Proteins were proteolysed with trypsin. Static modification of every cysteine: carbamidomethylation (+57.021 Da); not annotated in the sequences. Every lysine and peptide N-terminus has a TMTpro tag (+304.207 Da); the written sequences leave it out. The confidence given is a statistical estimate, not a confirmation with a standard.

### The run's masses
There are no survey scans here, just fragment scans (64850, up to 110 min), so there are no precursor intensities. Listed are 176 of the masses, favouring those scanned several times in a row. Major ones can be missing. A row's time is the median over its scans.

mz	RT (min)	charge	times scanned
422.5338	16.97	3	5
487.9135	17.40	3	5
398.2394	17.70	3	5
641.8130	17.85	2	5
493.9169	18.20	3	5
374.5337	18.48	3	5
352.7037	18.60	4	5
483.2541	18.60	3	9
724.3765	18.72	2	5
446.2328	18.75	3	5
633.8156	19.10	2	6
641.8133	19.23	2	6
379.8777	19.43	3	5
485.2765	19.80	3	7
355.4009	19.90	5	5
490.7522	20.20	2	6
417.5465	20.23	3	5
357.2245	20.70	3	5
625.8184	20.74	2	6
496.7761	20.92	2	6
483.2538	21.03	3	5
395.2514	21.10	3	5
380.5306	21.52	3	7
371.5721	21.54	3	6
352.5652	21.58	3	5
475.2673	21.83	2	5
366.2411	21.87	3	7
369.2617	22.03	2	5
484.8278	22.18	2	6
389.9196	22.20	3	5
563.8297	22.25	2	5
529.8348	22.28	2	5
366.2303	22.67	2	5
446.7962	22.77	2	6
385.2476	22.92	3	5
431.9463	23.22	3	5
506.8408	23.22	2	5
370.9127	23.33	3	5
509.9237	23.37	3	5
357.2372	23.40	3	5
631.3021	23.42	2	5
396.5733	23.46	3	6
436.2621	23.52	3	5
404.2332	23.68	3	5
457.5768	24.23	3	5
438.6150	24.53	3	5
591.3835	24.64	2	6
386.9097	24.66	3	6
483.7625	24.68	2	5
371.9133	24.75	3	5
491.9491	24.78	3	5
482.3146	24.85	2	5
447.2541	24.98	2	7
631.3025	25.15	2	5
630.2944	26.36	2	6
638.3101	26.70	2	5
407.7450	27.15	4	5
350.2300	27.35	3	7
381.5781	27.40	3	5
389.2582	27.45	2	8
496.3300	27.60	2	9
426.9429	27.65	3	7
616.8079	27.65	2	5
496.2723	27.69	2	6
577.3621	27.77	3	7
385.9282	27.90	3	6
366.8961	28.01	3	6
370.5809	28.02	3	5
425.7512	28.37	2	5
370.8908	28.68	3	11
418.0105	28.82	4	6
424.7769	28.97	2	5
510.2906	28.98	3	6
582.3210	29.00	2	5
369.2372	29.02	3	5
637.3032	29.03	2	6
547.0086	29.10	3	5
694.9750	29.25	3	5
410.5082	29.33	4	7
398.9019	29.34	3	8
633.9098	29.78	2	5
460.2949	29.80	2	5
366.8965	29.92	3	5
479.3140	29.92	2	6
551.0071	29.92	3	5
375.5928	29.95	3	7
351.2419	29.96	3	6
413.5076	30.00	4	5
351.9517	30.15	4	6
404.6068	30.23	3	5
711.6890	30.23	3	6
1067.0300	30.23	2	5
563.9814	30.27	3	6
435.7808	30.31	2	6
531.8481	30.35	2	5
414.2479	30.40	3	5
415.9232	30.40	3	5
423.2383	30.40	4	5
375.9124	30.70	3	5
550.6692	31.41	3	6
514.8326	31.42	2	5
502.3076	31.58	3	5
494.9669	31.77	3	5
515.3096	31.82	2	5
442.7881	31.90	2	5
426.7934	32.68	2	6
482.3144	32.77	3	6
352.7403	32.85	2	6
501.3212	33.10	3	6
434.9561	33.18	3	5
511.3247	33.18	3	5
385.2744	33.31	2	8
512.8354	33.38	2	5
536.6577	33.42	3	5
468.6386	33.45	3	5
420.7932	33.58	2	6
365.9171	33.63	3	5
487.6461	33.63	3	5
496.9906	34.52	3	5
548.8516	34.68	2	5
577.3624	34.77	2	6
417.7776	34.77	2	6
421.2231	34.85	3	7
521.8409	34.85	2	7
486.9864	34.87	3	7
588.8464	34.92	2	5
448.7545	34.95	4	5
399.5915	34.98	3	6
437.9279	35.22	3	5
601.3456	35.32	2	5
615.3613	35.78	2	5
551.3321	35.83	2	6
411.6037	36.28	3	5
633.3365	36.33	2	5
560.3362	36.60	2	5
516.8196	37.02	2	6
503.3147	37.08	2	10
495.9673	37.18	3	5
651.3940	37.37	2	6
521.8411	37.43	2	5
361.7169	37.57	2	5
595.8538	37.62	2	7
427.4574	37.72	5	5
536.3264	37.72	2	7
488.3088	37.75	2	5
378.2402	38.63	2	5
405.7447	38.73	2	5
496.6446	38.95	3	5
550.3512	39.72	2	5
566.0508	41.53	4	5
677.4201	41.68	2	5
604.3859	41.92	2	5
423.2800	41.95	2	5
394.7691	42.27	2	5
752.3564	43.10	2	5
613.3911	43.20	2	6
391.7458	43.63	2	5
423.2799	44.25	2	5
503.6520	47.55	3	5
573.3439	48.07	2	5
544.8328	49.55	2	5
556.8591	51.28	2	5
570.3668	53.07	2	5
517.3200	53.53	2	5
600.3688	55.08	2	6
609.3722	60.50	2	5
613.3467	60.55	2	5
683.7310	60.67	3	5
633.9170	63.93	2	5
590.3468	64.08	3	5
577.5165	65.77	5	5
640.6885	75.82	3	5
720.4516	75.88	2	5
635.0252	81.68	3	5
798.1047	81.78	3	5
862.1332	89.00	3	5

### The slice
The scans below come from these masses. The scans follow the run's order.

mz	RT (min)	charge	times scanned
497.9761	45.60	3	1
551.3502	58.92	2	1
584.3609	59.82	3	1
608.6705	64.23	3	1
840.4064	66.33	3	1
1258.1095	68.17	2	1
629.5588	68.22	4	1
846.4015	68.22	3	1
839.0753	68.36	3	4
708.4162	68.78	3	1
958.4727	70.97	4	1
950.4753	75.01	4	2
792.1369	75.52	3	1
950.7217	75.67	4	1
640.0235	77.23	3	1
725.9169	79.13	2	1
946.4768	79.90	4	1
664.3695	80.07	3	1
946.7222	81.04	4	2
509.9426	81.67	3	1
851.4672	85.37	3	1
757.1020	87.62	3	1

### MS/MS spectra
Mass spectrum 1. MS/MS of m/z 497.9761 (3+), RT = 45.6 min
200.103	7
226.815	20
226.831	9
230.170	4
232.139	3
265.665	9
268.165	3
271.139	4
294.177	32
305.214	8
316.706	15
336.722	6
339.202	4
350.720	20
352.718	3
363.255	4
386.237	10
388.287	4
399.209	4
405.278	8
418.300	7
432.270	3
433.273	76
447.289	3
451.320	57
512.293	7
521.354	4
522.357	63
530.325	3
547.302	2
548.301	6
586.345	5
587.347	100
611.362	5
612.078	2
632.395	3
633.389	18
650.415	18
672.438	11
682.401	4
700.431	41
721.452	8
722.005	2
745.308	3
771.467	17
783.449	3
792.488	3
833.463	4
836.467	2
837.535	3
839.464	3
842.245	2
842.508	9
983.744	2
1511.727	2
Interpreted peaks: internal AQ 200.103 | internal PGL 268.165 | internal AAQ 271.139 | intact tag 305.214 | internal PGLA 339.202 | y4-NH3²⁺ 352.718 | a1 405.278 | b1 433.273 | y1 451.320 | y2 522.357 | b2 530.325 | b3 587.347 | y3-NH3 633.389 | y3 650.415 | a4 672.438 | b4 700.431 | y4 721.452 | b5 771.467 | y5 792.488 | b6 842.508
Peptide: QPGLAAQAK
Confidence: very strong
Probable co-eluting peptide: DAGYTAVISHR (3+), giving y3 399.209 | y4 512.293 | b3 548.301 | y5 611.362 | y6 682.401 | y7 783.449

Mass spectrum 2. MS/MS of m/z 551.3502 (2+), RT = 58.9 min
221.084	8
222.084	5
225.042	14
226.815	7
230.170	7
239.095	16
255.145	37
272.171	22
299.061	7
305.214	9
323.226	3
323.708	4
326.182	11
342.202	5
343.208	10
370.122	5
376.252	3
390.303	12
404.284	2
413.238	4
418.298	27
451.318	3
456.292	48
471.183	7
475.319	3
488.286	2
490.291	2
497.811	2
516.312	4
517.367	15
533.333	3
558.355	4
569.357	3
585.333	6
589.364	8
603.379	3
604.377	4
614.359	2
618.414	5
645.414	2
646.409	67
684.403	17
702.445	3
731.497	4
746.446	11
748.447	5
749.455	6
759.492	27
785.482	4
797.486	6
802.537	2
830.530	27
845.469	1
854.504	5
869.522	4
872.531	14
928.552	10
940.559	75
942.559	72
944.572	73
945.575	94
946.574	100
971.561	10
Interpreted peaks: y2-NH3 255.145 | y2 272.171 | intact tag 305.214 | y3-NH3 326.182 | internal VEI 342.202 | y3 343.208 | a1 390.303 | internal VEIA 413.238 | b1 418.298 | y4 456.292 | b2 517.367 | y5 585.333 | a3 618.414 | b3 646.409 | y6 684.403 | a4 731.497 | b4 759.492 | a5 802.537 | b5 830.530
Peptide: IVEIAPR
Confidence: very strong

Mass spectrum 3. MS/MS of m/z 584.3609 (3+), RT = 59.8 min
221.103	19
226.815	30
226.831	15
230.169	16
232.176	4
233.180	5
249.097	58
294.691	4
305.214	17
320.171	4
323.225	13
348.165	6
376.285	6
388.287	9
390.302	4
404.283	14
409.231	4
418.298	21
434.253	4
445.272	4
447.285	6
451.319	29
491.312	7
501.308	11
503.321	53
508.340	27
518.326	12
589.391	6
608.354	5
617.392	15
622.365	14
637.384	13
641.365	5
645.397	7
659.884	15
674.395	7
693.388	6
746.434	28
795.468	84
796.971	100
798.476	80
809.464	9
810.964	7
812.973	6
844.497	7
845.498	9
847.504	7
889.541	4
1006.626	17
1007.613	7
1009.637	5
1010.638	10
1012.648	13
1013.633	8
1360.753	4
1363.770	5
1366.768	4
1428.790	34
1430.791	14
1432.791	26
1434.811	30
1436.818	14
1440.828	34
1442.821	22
Interpreted peaks: intact tag 305.214 | a1 376.285 | b1 404.283 | y5-NH3²⁺ 445.272 | y1 451.319 | y2-NH3 491.312 | b6²⁺ 501.308 | y6²⁺ 503.321 | y2 508.340 | b2 518.326 | a3 589.391 | b3 617.392 | b8²⁺ 622.365 | y3 637.384 | y9²⁺ 674.395 | b4 746.434 | b5 845.498 | y5-NH3 889.541
Peptide: VNVEVRLEGK
Confidence: very strong

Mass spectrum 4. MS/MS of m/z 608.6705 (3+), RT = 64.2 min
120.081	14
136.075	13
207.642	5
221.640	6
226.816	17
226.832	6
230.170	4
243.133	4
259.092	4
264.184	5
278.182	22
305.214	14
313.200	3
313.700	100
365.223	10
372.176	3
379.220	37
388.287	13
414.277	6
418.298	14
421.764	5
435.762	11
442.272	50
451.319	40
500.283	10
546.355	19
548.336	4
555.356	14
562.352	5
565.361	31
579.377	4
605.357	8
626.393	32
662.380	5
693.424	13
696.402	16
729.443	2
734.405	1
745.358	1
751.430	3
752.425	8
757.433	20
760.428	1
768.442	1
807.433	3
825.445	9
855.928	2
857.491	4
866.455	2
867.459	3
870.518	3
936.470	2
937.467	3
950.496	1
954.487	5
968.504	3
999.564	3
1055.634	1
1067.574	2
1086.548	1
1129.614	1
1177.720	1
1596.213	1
Interpreted peaks: b1²⁺ 221.640 | internal LE 243.133 | internal EE 259.092 | b2²⁺ 278.182 | intact tag 305.214 | b3²⁺ 313.700 | internal LEE 372.176 | b4²⁺ 379.220 | a1 414.277 | b5²⁺ 435.762 | b1 442.272 | y1 451.319 | b6²⁺ 500.283 | y2-NH3 548.336 | b2 555.356 | y2 565.361 | b3 626.393 | y3 696.402 | a4 729.443 | b4 757.433 | y4-H2O 807.433 | y4 825.445 | b5 870.518 | y5-H2O 936.470 | y5-NH3 937.467 | y5 954.487 | b6 999.564 | y6 1067.574
Peptide: HIAMLEEMNK
Confidence: very strong

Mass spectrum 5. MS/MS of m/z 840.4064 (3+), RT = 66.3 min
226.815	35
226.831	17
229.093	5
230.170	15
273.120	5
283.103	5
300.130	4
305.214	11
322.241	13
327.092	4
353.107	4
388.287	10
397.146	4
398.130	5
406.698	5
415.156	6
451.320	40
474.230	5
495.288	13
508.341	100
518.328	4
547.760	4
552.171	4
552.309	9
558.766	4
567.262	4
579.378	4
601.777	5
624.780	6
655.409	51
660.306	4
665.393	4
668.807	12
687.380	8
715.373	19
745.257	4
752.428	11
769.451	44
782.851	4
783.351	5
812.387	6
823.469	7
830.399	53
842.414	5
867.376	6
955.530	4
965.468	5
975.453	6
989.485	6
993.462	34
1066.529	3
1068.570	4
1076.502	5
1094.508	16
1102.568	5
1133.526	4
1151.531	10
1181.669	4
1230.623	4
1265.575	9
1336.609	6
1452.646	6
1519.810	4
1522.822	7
Interpreted peaks: internal NN 229.093 | internal TGN 273.120 | internal NNA 300.130 | intact tag 305.214 | internal NADN 415.156 | y1 451.320 | b1 495.288 | y2 508.341 | b2 552.309 | y3 655.409 | a3 687.380 | b3 715.373 | y4-NH3 752.428 | y4 769.451 | b4-H2O 812.387 | y5-NH3 823.469 | b4 830.399 | a5 965.468 | b5-H2O 975.453 | b5 993.462 | y7 1068.570 | b6-H2O 1076.502 | b6 1094.508 | b7-H2O 1133.526 | b7 1151.531 | b8 1265.575 | b9 1336.609
Peptide: W(kyn)GYDYTGNADNNANFGK
Confidence: strong

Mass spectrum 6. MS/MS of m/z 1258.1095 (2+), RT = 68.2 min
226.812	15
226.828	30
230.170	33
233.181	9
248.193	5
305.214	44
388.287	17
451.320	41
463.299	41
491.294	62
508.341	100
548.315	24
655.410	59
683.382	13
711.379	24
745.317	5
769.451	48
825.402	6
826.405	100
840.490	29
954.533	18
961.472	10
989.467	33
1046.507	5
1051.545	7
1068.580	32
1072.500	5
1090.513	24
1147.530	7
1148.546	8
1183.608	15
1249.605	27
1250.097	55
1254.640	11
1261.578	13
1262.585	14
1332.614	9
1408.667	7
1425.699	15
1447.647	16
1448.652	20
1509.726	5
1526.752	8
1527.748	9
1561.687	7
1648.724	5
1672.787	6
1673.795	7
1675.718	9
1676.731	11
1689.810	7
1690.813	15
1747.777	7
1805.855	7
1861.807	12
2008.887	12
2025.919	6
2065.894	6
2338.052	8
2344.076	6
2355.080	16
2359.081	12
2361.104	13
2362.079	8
Against scan 5, this peptide measures about 3.99 Da lighter. Shared peaks include that scan's y1, y2, y3, y4 and y7. Shifted by that mass: that scan's b1 to 491.294, b2 to 548.315, b3 to 711.379, b4 to 826.405, b5 to 989.467.
Interpreted peaks: intact tag 305.214 | y1 451.320 | a1 463.299 | b1 491.294 | y2 508.341 | b2 548.315 | y3 655.410 | a3 683.382 | b3 711.379 | y4 769.451 | b4 826.405 | y5 840.490 | y6 954.533 | a5 961.472 | b5 989.467 | y7-NH3 1051.545 | y7 1068.580 | b6-H2O 1072.500 | b6 1090.513 | b7 1147.530 | y8 1183.608 | parent-NH3²⁺ 1249.605 | parent-NH3²⁺ 13C 1250.097 | y9 1254.640 | b8 1261.578 | b8 13C 1262.585 | b9 1332.614 | y11-NH3 1408.667 | y11 1425.699 | b10 1447.647 | b10 13C 1448.652 | y12-NH3 1509.726 | y12 1526.752 | y12 13C 1527.748 | b11 1561.687 | y13-NH3 1672.787 | y13-NH3 13C 1673.795 | b12 1675.718 | b12 13C 1676.731 | y13 1689.810 | y13 13C 1690.813
Peptide: WGYDYTGNADNNANFGK
Confidence: very strong

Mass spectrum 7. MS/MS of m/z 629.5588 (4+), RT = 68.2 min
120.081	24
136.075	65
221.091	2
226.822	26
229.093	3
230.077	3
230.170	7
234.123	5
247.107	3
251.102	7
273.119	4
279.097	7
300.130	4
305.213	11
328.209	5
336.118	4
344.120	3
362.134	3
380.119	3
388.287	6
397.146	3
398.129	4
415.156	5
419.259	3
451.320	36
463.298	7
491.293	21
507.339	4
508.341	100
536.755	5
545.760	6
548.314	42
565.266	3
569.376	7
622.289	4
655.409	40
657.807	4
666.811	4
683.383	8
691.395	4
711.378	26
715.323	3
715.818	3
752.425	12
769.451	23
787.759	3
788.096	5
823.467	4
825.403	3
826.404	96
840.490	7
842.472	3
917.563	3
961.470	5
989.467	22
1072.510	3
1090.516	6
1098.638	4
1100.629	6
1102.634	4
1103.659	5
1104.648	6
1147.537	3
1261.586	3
Same neutral mass as scan 6, in a different charge state and at about the same time. Shared peaks include that scan's b6, b7, b8, y1, y2, y3, y4 and y5.
Interpreted peaks: imm F 120.081 | imm Y 136.075 | internal GY 221.091 | internal NN 229.093 | internal DN 230.077 | internal YD-CO 251.102 | internal TGN 273.119 | internal YD 279.097 | internal NNA 300.130 | intact tag 305.213 | y3²⁺ 328.209 | internal GYD 336.118 | internal DNN 344.120 | internal NADN 415.156 | y1 451.320 | a1 463.298 | b1 491.293 | y2 508.341 | b2 548.314 | y3 655.409 | a3 683.383 | b3 711.378 | y4-NH3 752.425 | y4 769.451 | y5-NH3 823.467 | b4 826.404 | y5 840.490 | a5 961.470 | b5 989.467 | b6-H2O 1072.510 | b6 1090.516 | b7 1147.537 | b8 1261.586
Peptide: WGYDYTGNADNNANFGK
Confidence: very strong
Probable co-eluting peptide: IASDLLPAR (2+), giving y5 569.376 | b4 691.395 | y8 842.472 | b6 917.563

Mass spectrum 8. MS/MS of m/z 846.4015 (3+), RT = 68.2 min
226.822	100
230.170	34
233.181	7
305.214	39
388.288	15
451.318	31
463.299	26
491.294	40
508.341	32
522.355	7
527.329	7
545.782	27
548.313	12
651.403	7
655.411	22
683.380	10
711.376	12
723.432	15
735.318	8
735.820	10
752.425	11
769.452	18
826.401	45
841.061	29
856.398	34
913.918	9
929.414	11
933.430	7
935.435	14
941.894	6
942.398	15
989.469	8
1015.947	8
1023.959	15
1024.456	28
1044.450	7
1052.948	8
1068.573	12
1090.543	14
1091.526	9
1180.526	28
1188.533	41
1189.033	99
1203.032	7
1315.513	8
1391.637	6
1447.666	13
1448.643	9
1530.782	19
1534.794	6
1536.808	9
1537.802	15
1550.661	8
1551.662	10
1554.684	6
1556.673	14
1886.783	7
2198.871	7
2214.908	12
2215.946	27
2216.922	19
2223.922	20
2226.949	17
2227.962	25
Against scan 7, this peptide measures about 21.98 Da heavier. Recurring here: that scan's b2, b3, b4, b5, y1, y2, y3 and y4.
Interpreted peaks: intact tag 305.214 | y1 451.318 | a1 463.299 | b1 491.294 | y2 508.341 | b2 548.313 | y3 655.411 | a3 683.380 | b3 711.376 | y4-NH3 752.425 | y4 769.452 | b4 826.401 | y13²⁺ 856.398 | y14²⁺ 913.918 | b5 989.469 | y16²⁺ 1023.959 | y16²⁺ 13C 1024.456 | y7 1068.573 | y11 1447.666
Peptide: WGYDYTGNADNNANFGK with a sodium ion in place of a proton (+21.982 Da) (unlocalised)
Confidence: strong

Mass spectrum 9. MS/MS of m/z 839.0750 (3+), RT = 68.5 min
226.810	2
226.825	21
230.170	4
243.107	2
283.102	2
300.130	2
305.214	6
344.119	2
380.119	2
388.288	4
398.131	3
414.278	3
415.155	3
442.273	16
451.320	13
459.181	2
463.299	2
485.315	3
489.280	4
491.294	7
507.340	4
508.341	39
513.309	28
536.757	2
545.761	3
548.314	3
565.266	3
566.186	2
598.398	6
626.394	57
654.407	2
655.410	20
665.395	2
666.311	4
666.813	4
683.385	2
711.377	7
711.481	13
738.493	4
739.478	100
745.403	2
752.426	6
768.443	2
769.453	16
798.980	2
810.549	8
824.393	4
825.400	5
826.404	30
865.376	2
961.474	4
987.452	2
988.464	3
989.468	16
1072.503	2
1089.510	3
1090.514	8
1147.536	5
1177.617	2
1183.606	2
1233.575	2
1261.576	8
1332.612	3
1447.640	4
Same neutral mass as scan 6, at another charge and at about the same time. Recurring here: that scan's b8, b9, b10, y1, y2, y3, y4 and y8.
Interpreted peaks: internal GNA 243.107 | internal NNA 300.130 | intact tag 305.214 | internal DNN 344.119 | internal NADN 415.155 | y1 451.320 | a1 463.299 | b1 491.294 | y2 508.341 | b2 548.314 | y3 655.410 | a3 683.385 | b3 711.377 | y4-NH3 752.426 | y4 769.453 | b4 826.404 | a5 961.474 | b5 989.468 | b6-H2O 1072.503 | b6 1090.514 | b7 1147.536 | y8 1183.606 | b8 1261.576 | b9 1332.612 | b10 1447.640
Peptide: WGYDYTGNADNNANFGK
Confidence: very strong

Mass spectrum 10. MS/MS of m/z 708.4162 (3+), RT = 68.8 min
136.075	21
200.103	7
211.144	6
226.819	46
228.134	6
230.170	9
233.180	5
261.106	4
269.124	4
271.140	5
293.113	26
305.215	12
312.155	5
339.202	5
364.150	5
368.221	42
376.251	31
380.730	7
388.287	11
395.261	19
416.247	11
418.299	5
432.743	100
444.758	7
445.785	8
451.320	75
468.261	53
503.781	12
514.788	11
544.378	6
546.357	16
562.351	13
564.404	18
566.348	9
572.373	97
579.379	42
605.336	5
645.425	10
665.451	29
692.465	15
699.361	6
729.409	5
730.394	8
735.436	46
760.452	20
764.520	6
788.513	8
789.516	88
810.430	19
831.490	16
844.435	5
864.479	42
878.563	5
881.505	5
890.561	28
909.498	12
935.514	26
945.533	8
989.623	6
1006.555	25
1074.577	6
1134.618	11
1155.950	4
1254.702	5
Interpreted peaks: imm Y 136.075 | internal AQ 200.103 | internal PL 211.144 | internal QV 228.134 | internal AAQ 271.140 | internal YE 293.113 | intact tag 305.215 | internal PLQ 339.202 | internal YEA 364.150 | b1 376.251 | y4²⁺ 395.261 | y5²⁺ 445.785 | y1 451.320 | a3 544.378 | y2-NH3 562.351 | b3 572.373 | y2 579.379 | y3 692.465 | b4 735.436 | y4 789.516 | b5 864.479 | y5 890.561 | b6 935.514 | y6 989.623 | b7 1006.555 | b8 1134.618
Peptide: APVYEAAQVTPLQK
Confidence: very strong

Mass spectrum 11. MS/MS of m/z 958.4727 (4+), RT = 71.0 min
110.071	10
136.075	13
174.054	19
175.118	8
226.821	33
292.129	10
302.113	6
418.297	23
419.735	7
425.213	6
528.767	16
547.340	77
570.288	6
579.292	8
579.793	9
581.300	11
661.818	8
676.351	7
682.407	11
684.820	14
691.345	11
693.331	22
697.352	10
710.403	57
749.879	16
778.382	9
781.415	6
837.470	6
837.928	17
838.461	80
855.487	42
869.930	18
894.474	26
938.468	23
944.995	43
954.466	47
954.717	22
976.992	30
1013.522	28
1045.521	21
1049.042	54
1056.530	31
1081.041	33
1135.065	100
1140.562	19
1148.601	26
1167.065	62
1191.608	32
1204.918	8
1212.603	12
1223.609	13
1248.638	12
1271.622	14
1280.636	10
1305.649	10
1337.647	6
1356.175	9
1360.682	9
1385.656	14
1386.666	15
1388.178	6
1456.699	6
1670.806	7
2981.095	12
Interpreted peaks: imm H 110.071 | imm Y 136.075 | y1 175.118 | internal YQ 292.129 | b1 418.297 | y3 425.213 | b2 547.340 | y5 581.300 | a3 682.407 | y19³⁺ 697.352 | b3 710.403 | y22³⁺ 778.382 | y7 781.415 | y16-CH4SO²⁺ 837.928 | b4 838.461 | y16²⁺ 869.930 | y18-CH4SO²⁺ 944.995 | y18²⁺ 976.992 | y19-CH4SO²⁺ 1013.522 | y19²⁺ 1045.521 | y20-CH4SO²⁺ 1049.042 | b5 1056.530 | y20²⁺ 1081.041 | y22-CH4SO²⁺ 1135.065 | y11-CH4SO 1148.601 | y22²⁺ 1167.065 | y23-CH4SO²⁺ 1191.608 | y11 1212.603 | y23²⁺ 1223.609 | y24-CH4SO²⁺ 1248.638 | b7 1271.622 | y24²⁺ 1280.636 | y25-CH4SO²⁺ 1305.649 | y25²⁺ 1337.647 | y26-CH4SO²⁺ 1356.175 | y13-CH4SO 1360.682 | b8 1385.656 | b22-H2O²⁺ 1386.666 | y26²⁺ 1388.178 | b11 1670.806
Peptide: LEYQW(diox)TNNIGDAHTIGTRPDNGM(ox)LSLGVSYR
Confidence: strong

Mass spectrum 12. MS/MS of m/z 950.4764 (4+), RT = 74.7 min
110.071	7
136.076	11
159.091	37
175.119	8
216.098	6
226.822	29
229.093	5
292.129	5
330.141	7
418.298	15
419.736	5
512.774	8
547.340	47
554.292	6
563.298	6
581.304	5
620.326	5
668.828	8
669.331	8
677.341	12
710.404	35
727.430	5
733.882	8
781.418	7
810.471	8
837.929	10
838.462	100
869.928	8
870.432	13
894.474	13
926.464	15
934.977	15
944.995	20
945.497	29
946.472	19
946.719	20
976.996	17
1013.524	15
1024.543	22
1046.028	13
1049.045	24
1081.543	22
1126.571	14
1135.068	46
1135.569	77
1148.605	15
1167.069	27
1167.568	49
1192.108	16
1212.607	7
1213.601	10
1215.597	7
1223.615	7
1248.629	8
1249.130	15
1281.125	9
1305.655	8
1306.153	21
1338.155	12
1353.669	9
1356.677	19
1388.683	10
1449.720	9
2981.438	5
Against scan 11, this peptide measures about 31.99 Da lighter. The peaks in common include scan 11's y1, y5, y7, y11, y16²⁺, y18²⁺, y22²⁺ and y23²⁺. Moved by the same mass: scan 11's b5 to 1024.543, b8 to 1353.669.
Interpreted peaks: imm H 110.071 | imm Y 136.076 | imm W 159.091 | y1 175.119 | internal TNN 330.141 | b1 418.298 | b2 547.340 | y5-H2O 563.298 | y5 581.304 | b3 710.404 | y7 781.418 | a4 810.471 | y16-CH4SO²⁺ 837.929 | b4 838.462 | y16²⁺ 869.928 | y16²⁺ 13C 870.432 | y17-CH4SO²⁺ 894.474 | y17²⁺ 926.464 | y18-CH4SO²⁺ 944.995 | y18-CH4SO²⁺ 13C 945.497 | y18²⁺ 976.996 | b5 1024.543 | y10-NH3 1081.543 | y22-CH4SO²⁺ 1135.068 | y22-CH4SO²⁺ 13C 1135.569 | y11-CH4SO 1148.605 | y22²⁺ 1167.069 | y22²⁺ 13C 1167.568 | y11 1212.607 | y23²⁺ 1223.615 | b8 1353.669 | b9-NH3 1449.720
Peptide: LEYQWTNNIGDAHTIGTRPDNGM(ox)LSLGVSYR
Confidence: strong

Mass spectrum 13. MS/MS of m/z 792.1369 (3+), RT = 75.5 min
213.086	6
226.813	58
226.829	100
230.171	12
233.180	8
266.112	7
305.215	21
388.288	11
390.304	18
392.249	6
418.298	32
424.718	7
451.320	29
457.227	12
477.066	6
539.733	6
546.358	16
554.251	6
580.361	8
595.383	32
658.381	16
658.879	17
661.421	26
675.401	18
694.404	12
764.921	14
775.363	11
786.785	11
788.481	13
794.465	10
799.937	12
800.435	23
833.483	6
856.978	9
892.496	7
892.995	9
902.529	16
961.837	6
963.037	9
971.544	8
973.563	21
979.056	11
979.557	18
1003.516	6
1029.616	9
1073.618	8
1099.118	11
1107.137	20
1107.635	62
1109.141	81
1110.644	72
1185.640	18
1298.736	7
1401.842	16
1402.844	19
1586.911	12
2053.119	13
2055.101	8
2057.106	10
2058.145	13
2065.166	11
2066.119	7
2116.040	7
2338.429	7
Interpreted peaks: intact tag 305.215 | a1 390.304 | b1 418.298 | y1 451.320 | b2 546.358 | y2 580.361 | y7²⁺ 595.383 | b3-NH3 658.381 | b3 675.401 | y3 694.404 | b4 788.481 | y4-NH3 833.483 | b5 902.529 | b6 973.563 | y14²⁺ 979.056 | y14²⁺ 13C 979.557 | b8 1185.640 | b9 1298.736 | y9 1401.842 | y9 13C 1402.844 | y11 1586.911
Peptide: LQELNAPDIIIRNEK
Confidence: very strong

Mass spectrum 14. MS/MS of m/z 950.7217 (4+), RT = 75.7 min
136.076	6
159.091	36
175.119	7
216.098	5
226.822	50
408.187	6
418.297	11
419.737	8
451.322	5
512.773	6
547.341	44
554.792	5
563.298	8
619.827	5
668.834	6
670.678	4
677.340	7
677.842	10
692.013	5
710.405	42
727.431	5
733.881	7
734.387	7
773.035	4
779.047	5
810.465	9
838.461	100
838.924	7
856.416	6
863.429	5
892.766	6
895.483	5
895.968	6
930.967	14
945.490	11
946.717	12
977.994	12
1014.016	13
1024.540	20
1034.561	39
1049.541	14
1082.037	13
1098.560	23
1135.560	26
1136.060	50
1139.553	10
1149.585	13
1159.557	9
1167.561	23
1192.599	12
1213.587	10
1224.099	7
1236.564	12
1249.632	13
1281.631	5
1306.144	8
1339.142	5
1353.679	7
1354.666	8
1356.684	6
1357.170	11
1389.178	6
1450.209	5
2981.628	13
Relative to scan 12, the neutral mass is about 0.98 Da heavier. Shared peaks include scan 12's b1, b2, b3, b4, b5, b8 and y1. Moved by the same mass, divided by the ion's charge: scan 12's y11 to 1213.587, y22²⁺ to 1167.561, y23²⁺ to 1224.099.
Interpreted peaks: imm Y 136.076 | imm W 159.091 | y1 175.119 | y3-NH3 408.187 | b1 418.297 | b2 547.341 | y5-H2O 563.298 | b3 710.405 | a4 810.465 | b4 838.461 | b5 1024.540 | y10-CH4SO 1034.561 | y10 1098.560 | y22-CH4SO²⁺ 1135.560 | y22-CH4SO²⁺ 13C 1136.060 | y11-CH4SO 1149.585 | y22²⁺ 1167.561 | y11 1213.587 | y23²⁺ 1224.099 | b8 1353.679
Peptide: LEYQWTNNIGDAHTIGTRPDN(deam)GM(ox)LSLGVSYR
Confidence: strong

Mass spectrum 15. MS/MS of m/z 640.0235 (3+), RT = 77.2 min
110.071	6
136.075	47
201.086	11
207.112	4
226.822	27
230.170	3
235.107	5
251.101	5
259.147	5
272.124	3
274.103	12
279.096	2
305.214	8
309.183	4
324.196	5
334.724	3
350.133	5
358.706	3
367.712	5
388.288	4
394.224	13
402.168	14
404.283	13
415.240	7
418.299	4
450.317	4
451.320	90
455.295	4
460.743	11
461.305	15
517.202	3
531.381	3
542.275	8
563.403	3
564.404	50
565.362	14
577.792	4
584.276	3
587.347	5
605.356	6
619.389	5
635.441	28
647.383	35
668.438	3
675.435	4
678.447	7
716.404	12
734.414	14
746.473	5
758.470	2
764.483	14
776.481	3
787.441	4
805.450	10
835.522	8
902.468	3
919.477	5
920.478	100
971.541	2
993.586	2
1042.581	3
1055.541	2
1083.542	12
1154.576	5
Interpreted peaks: imm Y 136.075 | internal AE 201.086 | internal YA-CO 207.112 | internal YA 235.107 | internal DY-CO 251.101 | internal AEA 272.124 | internal SAD 274.103 | internal DY 279.096 | intact tag 305.214 | internal ADY 350.133 | b1 404.283 | y1 451.320 | b2 461.305 | y2 564.404 | a3 619.389 | y3 635.441 | b3 647.383 | b4-H2O 716.404 | b4 734.414 | y4-H2O 746.473 | y4 764.483 | b5-H2O 787.441 | b5 805.450 | y5 835.522 | b6-H2O 902.468 | b6 920.478 | a7 1055.541 | b7 1083.542 | b8 1154.576
Peptide: VGWSADYAEALK
Confidence: very strong

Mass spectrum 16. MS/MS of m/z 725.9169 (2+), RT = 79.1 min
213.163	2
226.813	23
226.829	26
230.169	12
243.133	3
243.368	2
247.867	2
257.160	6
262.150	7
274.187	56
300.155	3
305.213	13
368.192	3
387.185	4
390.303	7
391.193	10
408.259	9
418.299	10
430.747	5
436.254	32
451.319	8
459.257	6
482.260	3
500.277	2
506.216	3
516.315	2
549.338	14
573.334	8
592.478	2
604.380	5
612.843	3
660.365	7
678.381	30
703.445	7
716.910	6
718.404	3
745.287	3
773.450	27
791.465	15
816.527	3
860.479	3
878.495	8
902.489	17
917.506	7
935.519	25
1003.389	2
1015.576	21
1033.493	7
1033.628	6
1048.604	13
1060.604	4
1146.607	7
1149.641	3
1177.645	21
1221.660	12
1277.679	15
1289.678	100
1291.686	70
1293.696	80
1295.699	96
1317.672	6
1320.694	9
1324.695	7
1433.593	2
Interpreted peaks: y2-NH3 257.160 | y2 274.187 | internal GLE 300.155 | intact tag 305.213 | internal ELSG 387.185 | a1 408.259 | b1 436.254 | y4 516.315 | b2 549.338 | y5 573.334 | y6 660.365 | b3 678.381 | parent-H2O²⁺ 716.910 | y7 773.450 | b4 791.465 | b5-H2O 860.479 | b5 878.495 | y8 902.489 | b6-H2O 917.506 | b6 935.519 | y9 1015.576 | b7 1048.604 | b8 1177.645
Peptide: MIELSGLEVR
Confidence: very strong
Probable co-eluting peptide: LWVLEDESR (2+), giving y2 262.150 | y3 391.193 | y4 506.216 | b2 604.380 | b3 703.445 | b4 816.527 | y8 1033.493 | b6 1060.604

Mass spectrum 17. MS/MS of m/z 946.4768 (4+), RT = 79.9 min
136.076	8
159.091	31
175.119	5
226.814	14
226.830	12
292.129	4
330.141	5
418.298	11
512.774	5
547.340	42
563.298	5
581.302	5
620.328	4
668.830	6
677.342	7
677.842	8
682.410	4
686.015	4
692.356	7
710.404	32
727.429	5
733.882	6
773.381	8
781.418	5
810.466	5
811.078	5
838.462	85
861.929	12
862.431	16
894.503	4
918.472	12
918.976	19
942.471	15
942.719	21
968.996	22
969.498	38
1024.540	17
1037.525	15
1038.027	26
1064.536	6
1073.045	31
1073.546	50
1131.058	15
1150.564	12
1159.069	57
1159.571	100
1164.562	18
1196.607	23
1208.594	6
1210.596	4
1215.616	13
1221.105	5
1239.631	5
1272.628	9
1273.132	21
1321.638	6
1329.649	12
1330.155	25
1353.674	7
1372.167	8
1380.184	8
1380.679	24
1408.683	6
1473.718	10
Against scan 12, this peptide measures about 16.00 Da lighter. The peaks in common include scan 12's b2, b3, b4, b5, b8, y1, y5 and y7. Shifted by that mass, divided by the ion's charge: that scan's y11 to 1196.607, y16²⁺ to 861.929, y17²⁺ to 918.472, y18²⁺ to 968.996, y22²⁺ to 1159.069.
Interpreted peaks: imm Y 136.076 | imm W 159.091 | y1 175.119 | internal YQ 292.129 | internal TNN 330.141 | b1 418.298 | b2 547.340 | y5-H2O 563.298 | y5 581.302 | a3 682.410 | b3 710.404 | y7 781.418 | a4 810.466 | b4 838.462 | y16²⁺ 861.929 | y16²⁺ 13C 862.431 | y8 894.503 | y17²⁺ 918.472 | y17²⁺ 13C 918.976 | y18²⁺ 968.996 | y18²⁺ 13C 969.498 | b5 1024.540 | y19²⁺ 1037.525 | y19²⁺ 13C 1038.027 | y20²⁺ 1073.045 | y20²⁺ 13C 1073.546 | y22-NH3²⁺ 1150.564 | y22²⁺ 1159.069 | y22²⁺ 13C 1159.571 | y11 1196.607 | y23²⁺ 1215.616 | b7 1239.631 | y24²⁺ 1272.628 | y24²⁺ 13C 1273.132 | y25²⁺ 1329.649 | y25²⁺ 13C 1330.155 | b8 1353.674 | y26²⁺ 1380.184 | y26²⁺ 13C 1380.679 | y13 1408.683
Peptide: LEYQWTNNIGDAHTIGTRPDNGMLSLGVSYR
Confidence: very strong

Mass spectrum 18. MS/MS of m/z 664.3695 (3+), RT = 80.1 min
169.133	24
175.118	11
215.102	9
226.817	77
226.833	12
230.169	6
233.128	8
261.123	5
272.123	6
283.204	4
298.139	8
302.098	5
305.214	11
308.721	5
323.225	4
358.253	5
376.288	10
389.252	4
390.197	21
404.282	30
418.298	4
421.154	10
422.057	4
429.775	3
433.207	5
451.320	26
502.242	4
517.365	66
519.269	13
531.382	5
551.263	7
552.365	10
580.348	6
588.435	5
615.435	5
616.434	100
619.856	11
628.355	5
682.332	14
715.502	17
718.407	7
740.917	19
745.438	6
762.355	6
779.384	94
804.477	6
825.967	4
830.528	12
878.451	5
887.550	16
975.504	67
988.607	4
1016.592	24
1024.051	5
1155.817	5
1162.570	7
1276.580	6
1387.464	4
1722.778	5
Interpreted peaks: y1 175.118 | internal VD 215.102 | internal PY-CO 233.128 | internal PY 261.123 | internal VDG 272.123 | internal DGE 302.098 | intact tag 305.214 | a1 376.288 | y6²⁺ 390.197 | b1 404.282 | internal PYC 421.154 | y4-NH3 502.242 | b2 517.365 | y4 519.269 | a3 588.435 | b3 616.434 | y5 682.332 | b4 715.502 | y6-NH3 762.355 | y6 779.384 | b5 830.528 | y7 878.451 | b6 887.550 | y8 975.504 | b7 1016.592
Peptide: VLVVDGEPVPYCLAR
Confidence: very strong

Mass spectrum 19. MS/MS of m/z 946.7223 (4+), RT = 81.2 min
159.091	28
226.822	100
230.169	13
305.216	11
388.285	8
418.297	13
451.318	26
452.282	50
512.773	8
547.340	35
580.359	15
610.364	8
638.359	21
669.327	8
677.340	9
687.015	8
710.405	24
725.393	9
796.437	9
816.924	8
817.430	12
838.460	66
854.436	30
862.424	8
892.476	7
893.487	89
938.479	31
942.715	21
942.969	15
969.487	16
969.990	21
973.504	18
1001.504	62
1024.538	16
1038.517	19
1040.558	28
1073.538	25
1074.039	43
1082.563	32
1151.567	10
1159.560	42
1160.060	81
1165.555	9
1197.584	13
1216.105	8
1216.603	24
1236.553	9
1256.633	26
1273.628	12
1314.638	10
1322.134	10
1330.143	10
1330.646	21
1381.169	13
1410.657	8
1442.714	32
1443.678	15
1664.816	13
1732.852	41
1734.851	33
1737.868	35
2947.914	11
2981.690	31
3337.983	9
Compared with scan 17, the neutral mass is about 0.98 Da heavier. The peaks in common include that scan's b1, b2, b3, b4 and b5. Moved by the same mass, divided by the ion's charge: that scan's y11 to 1197.584, y16²⁺ to 862.424, y18²⁺ to 969.487, y20²⁺ to 1073.538, y22²⁺ to 1159.560.
Interpreted peaks: imm W 159.091 | intact tag 305.216 | b1 418.297 | b2 547.340 | b3 710.405 | b4 838.460 | y16²⁺ 862.424 | y18²⁺ 969.487 | y18²⁺ 13C 969.990 | b5 1024.538 | y20²⁺ 1073.538 | y20²⁺ 13C 1074.039 | y10 1082.563 | y22²⁺ 1159.560 | y22²⁺ 13C 1160.060 | y11 1197.584 | y23²⁺ 1216.105 | y25²⁺ 1330.143 | y25²⁺ 13C 1330.646
Peptide: LEYQWTNNIGDAHTIGTRPDN(deam)GMLSLGVSYR
Confidence: strong

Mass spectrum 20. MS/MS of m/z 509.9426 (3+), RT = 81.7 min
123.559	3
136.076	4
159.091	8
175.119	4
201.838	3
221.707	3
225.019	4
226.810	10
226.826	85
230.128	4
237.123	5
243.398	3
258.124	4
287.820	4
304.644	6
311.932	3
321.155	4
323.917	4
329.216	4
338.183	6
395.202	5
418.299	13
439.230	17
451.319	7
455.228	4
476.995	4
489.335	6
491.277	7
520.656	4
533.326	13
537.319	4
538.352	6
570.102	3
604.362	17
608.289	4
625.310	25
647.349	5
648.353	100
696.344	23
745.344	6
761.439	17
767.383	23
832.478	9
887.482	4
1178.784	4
Interpreted peaks: imm Y 136.076 | imm W 159.091 | y1 175.119 | internal AW-CO 230.128 | internal AW 258.124 | y4-NH3²⁺ 304.644 | y2-NH3 321.155 | y2 338.183 | b1 418.299 | y3 439.230 | b2 533.326 | y4-NH3 608.289 | y4 625.310 | b3 648.353 | y5 696.344 | b4 761.439 | y6 767.383 | b5 832.478
Peptide: LDDIAAWTYR
Confidence: very strong

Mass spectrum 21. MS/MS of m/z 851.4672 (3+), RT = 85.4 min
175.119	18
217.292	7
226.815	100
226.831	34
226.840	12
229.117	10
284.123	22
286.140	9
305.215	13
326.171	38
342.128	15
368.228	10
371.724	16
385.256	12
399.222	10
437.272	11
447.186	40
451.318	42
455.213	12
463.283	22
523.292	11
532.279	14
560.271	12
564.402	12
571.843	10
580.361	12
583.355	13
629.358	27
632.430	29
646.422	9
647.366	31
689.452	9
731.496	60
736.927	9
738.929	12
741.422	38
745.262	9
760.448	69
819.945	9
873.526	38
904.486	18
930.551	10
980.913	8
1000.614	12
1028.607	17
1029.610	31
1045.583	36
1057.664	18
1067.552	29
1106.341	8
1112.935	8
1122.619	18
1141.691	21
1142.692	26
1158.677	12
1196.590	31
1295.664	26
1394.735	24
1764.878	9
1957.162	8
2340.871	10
Interpreted peaks: y1 175.119 | internal LDG 286.140 | intact tag 305.215 | y3-NH3 368.228 | y3 385.256 | internal LLDG 399.222 | b2 463.283 | y5 583.355 | b4-H2O 629.358 | b4 647.366 | y7 741.422 | b5 760.448 | b6 873.526 | y8 904.486 | b8 1045.583 | y9 1067.552 | b9 1158.677 | y10 1196.590 | y11 1295.664 | y12 1394.735
Peptide: ASPSLLDGIVVEYYGTPTPLR
Confidence: very strong

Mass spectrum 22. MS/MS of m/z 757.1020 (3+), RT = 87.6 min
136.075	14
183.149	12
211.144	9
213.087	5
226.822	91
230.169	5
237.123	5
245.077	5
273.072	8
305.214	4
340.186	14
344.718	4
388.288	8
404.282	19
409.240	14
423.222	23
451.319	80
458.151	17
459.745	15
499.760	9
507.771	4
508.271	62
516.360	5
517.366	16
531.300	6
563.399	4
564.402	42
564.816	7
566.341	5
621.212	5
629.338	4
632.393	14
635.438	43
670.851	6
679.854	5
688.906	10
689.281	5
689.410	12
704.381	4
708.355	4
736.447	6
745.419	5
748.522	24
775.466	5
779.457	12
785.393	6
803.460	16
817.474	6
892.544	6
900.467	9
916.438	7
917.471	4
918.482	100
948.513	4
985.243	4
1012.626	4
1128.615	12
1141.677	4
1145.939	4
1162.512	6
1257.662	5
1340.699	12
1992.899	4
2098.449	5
Interpreted peaks: imm Y 136.075 | internal PI-CO 183.149 | internal PI 211.144 | internal DP 213.087 | intact tag 305.214 | internal PIE 340.186 | b1 404.282 | y1 451.319 | b2 517.366 | y2 564.402 | b3 632.393 | y3 635.438 | b4 689.410 | y4 748.522 | a5 775.466 | b5 803.460 | b6-H2O 900.467 | b6 918.482 | y6 1012.626 | b8 1128.615 | y7 1141.677 | b9 1257.662 | b10-H2O 1340.699
Peptide: VIN(deam)GNDPIETYLALK
Confidence: very strong

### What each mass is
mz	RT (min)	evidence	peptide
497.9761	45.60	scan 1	QPGLAAQAK
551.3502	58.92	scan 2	IVEIAPR
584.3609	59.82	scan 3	VNVEVRLEGK
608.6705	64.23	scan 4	HIAMLEEMNK
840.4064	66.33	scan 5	W(kyn)GYDYTGNADNNANFGK
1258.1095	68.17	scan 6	WGYDYTGNADNNANFGK
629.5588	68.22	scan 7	WGYDYTGNADNNANFGK
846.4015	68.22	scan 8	WGYDYTGNADNNANFGK + a sodium ion in place of a proton (+21.982 Da) (site open)
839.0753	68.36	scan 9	WGYDYTGNADNNANFGK
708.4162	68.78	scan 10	APVYEAAQVTPLQK
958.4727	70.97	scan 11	LEYQW(diox)TNNIGDAHTIGTRPDNGM(ox)LSLGVSYR
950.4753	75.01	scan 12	LEYQWTNNIGDAHTIGTRPDNGM(ox)LSLGVSYR
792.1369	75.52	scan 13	LQELNAPDIIIRNEK
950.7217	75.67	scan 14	LEYQWTNNIGDAHTIGTRPDN(deam)GM(ox)LSLGVSYR
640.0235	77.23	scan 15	VGWSADYAEALK
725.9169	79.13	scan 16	MIELSGLEVR
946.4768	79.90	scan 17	LEYQWTNNIGDAHTIGTRPDNGMLSLGVSYR
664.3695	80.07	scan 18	VLVVDGEPVPYCLAR
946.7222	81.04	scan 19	LEYQWTNNIGDAHTIGTRPDN(deam)GMLSLGVSYR
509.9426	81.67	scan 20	LDDIAAWTYR
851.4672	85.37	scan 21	ASPSLLDGIVVEYYGTPTPLR
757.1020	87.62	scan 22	VIN(deam)GNDPIETYLALK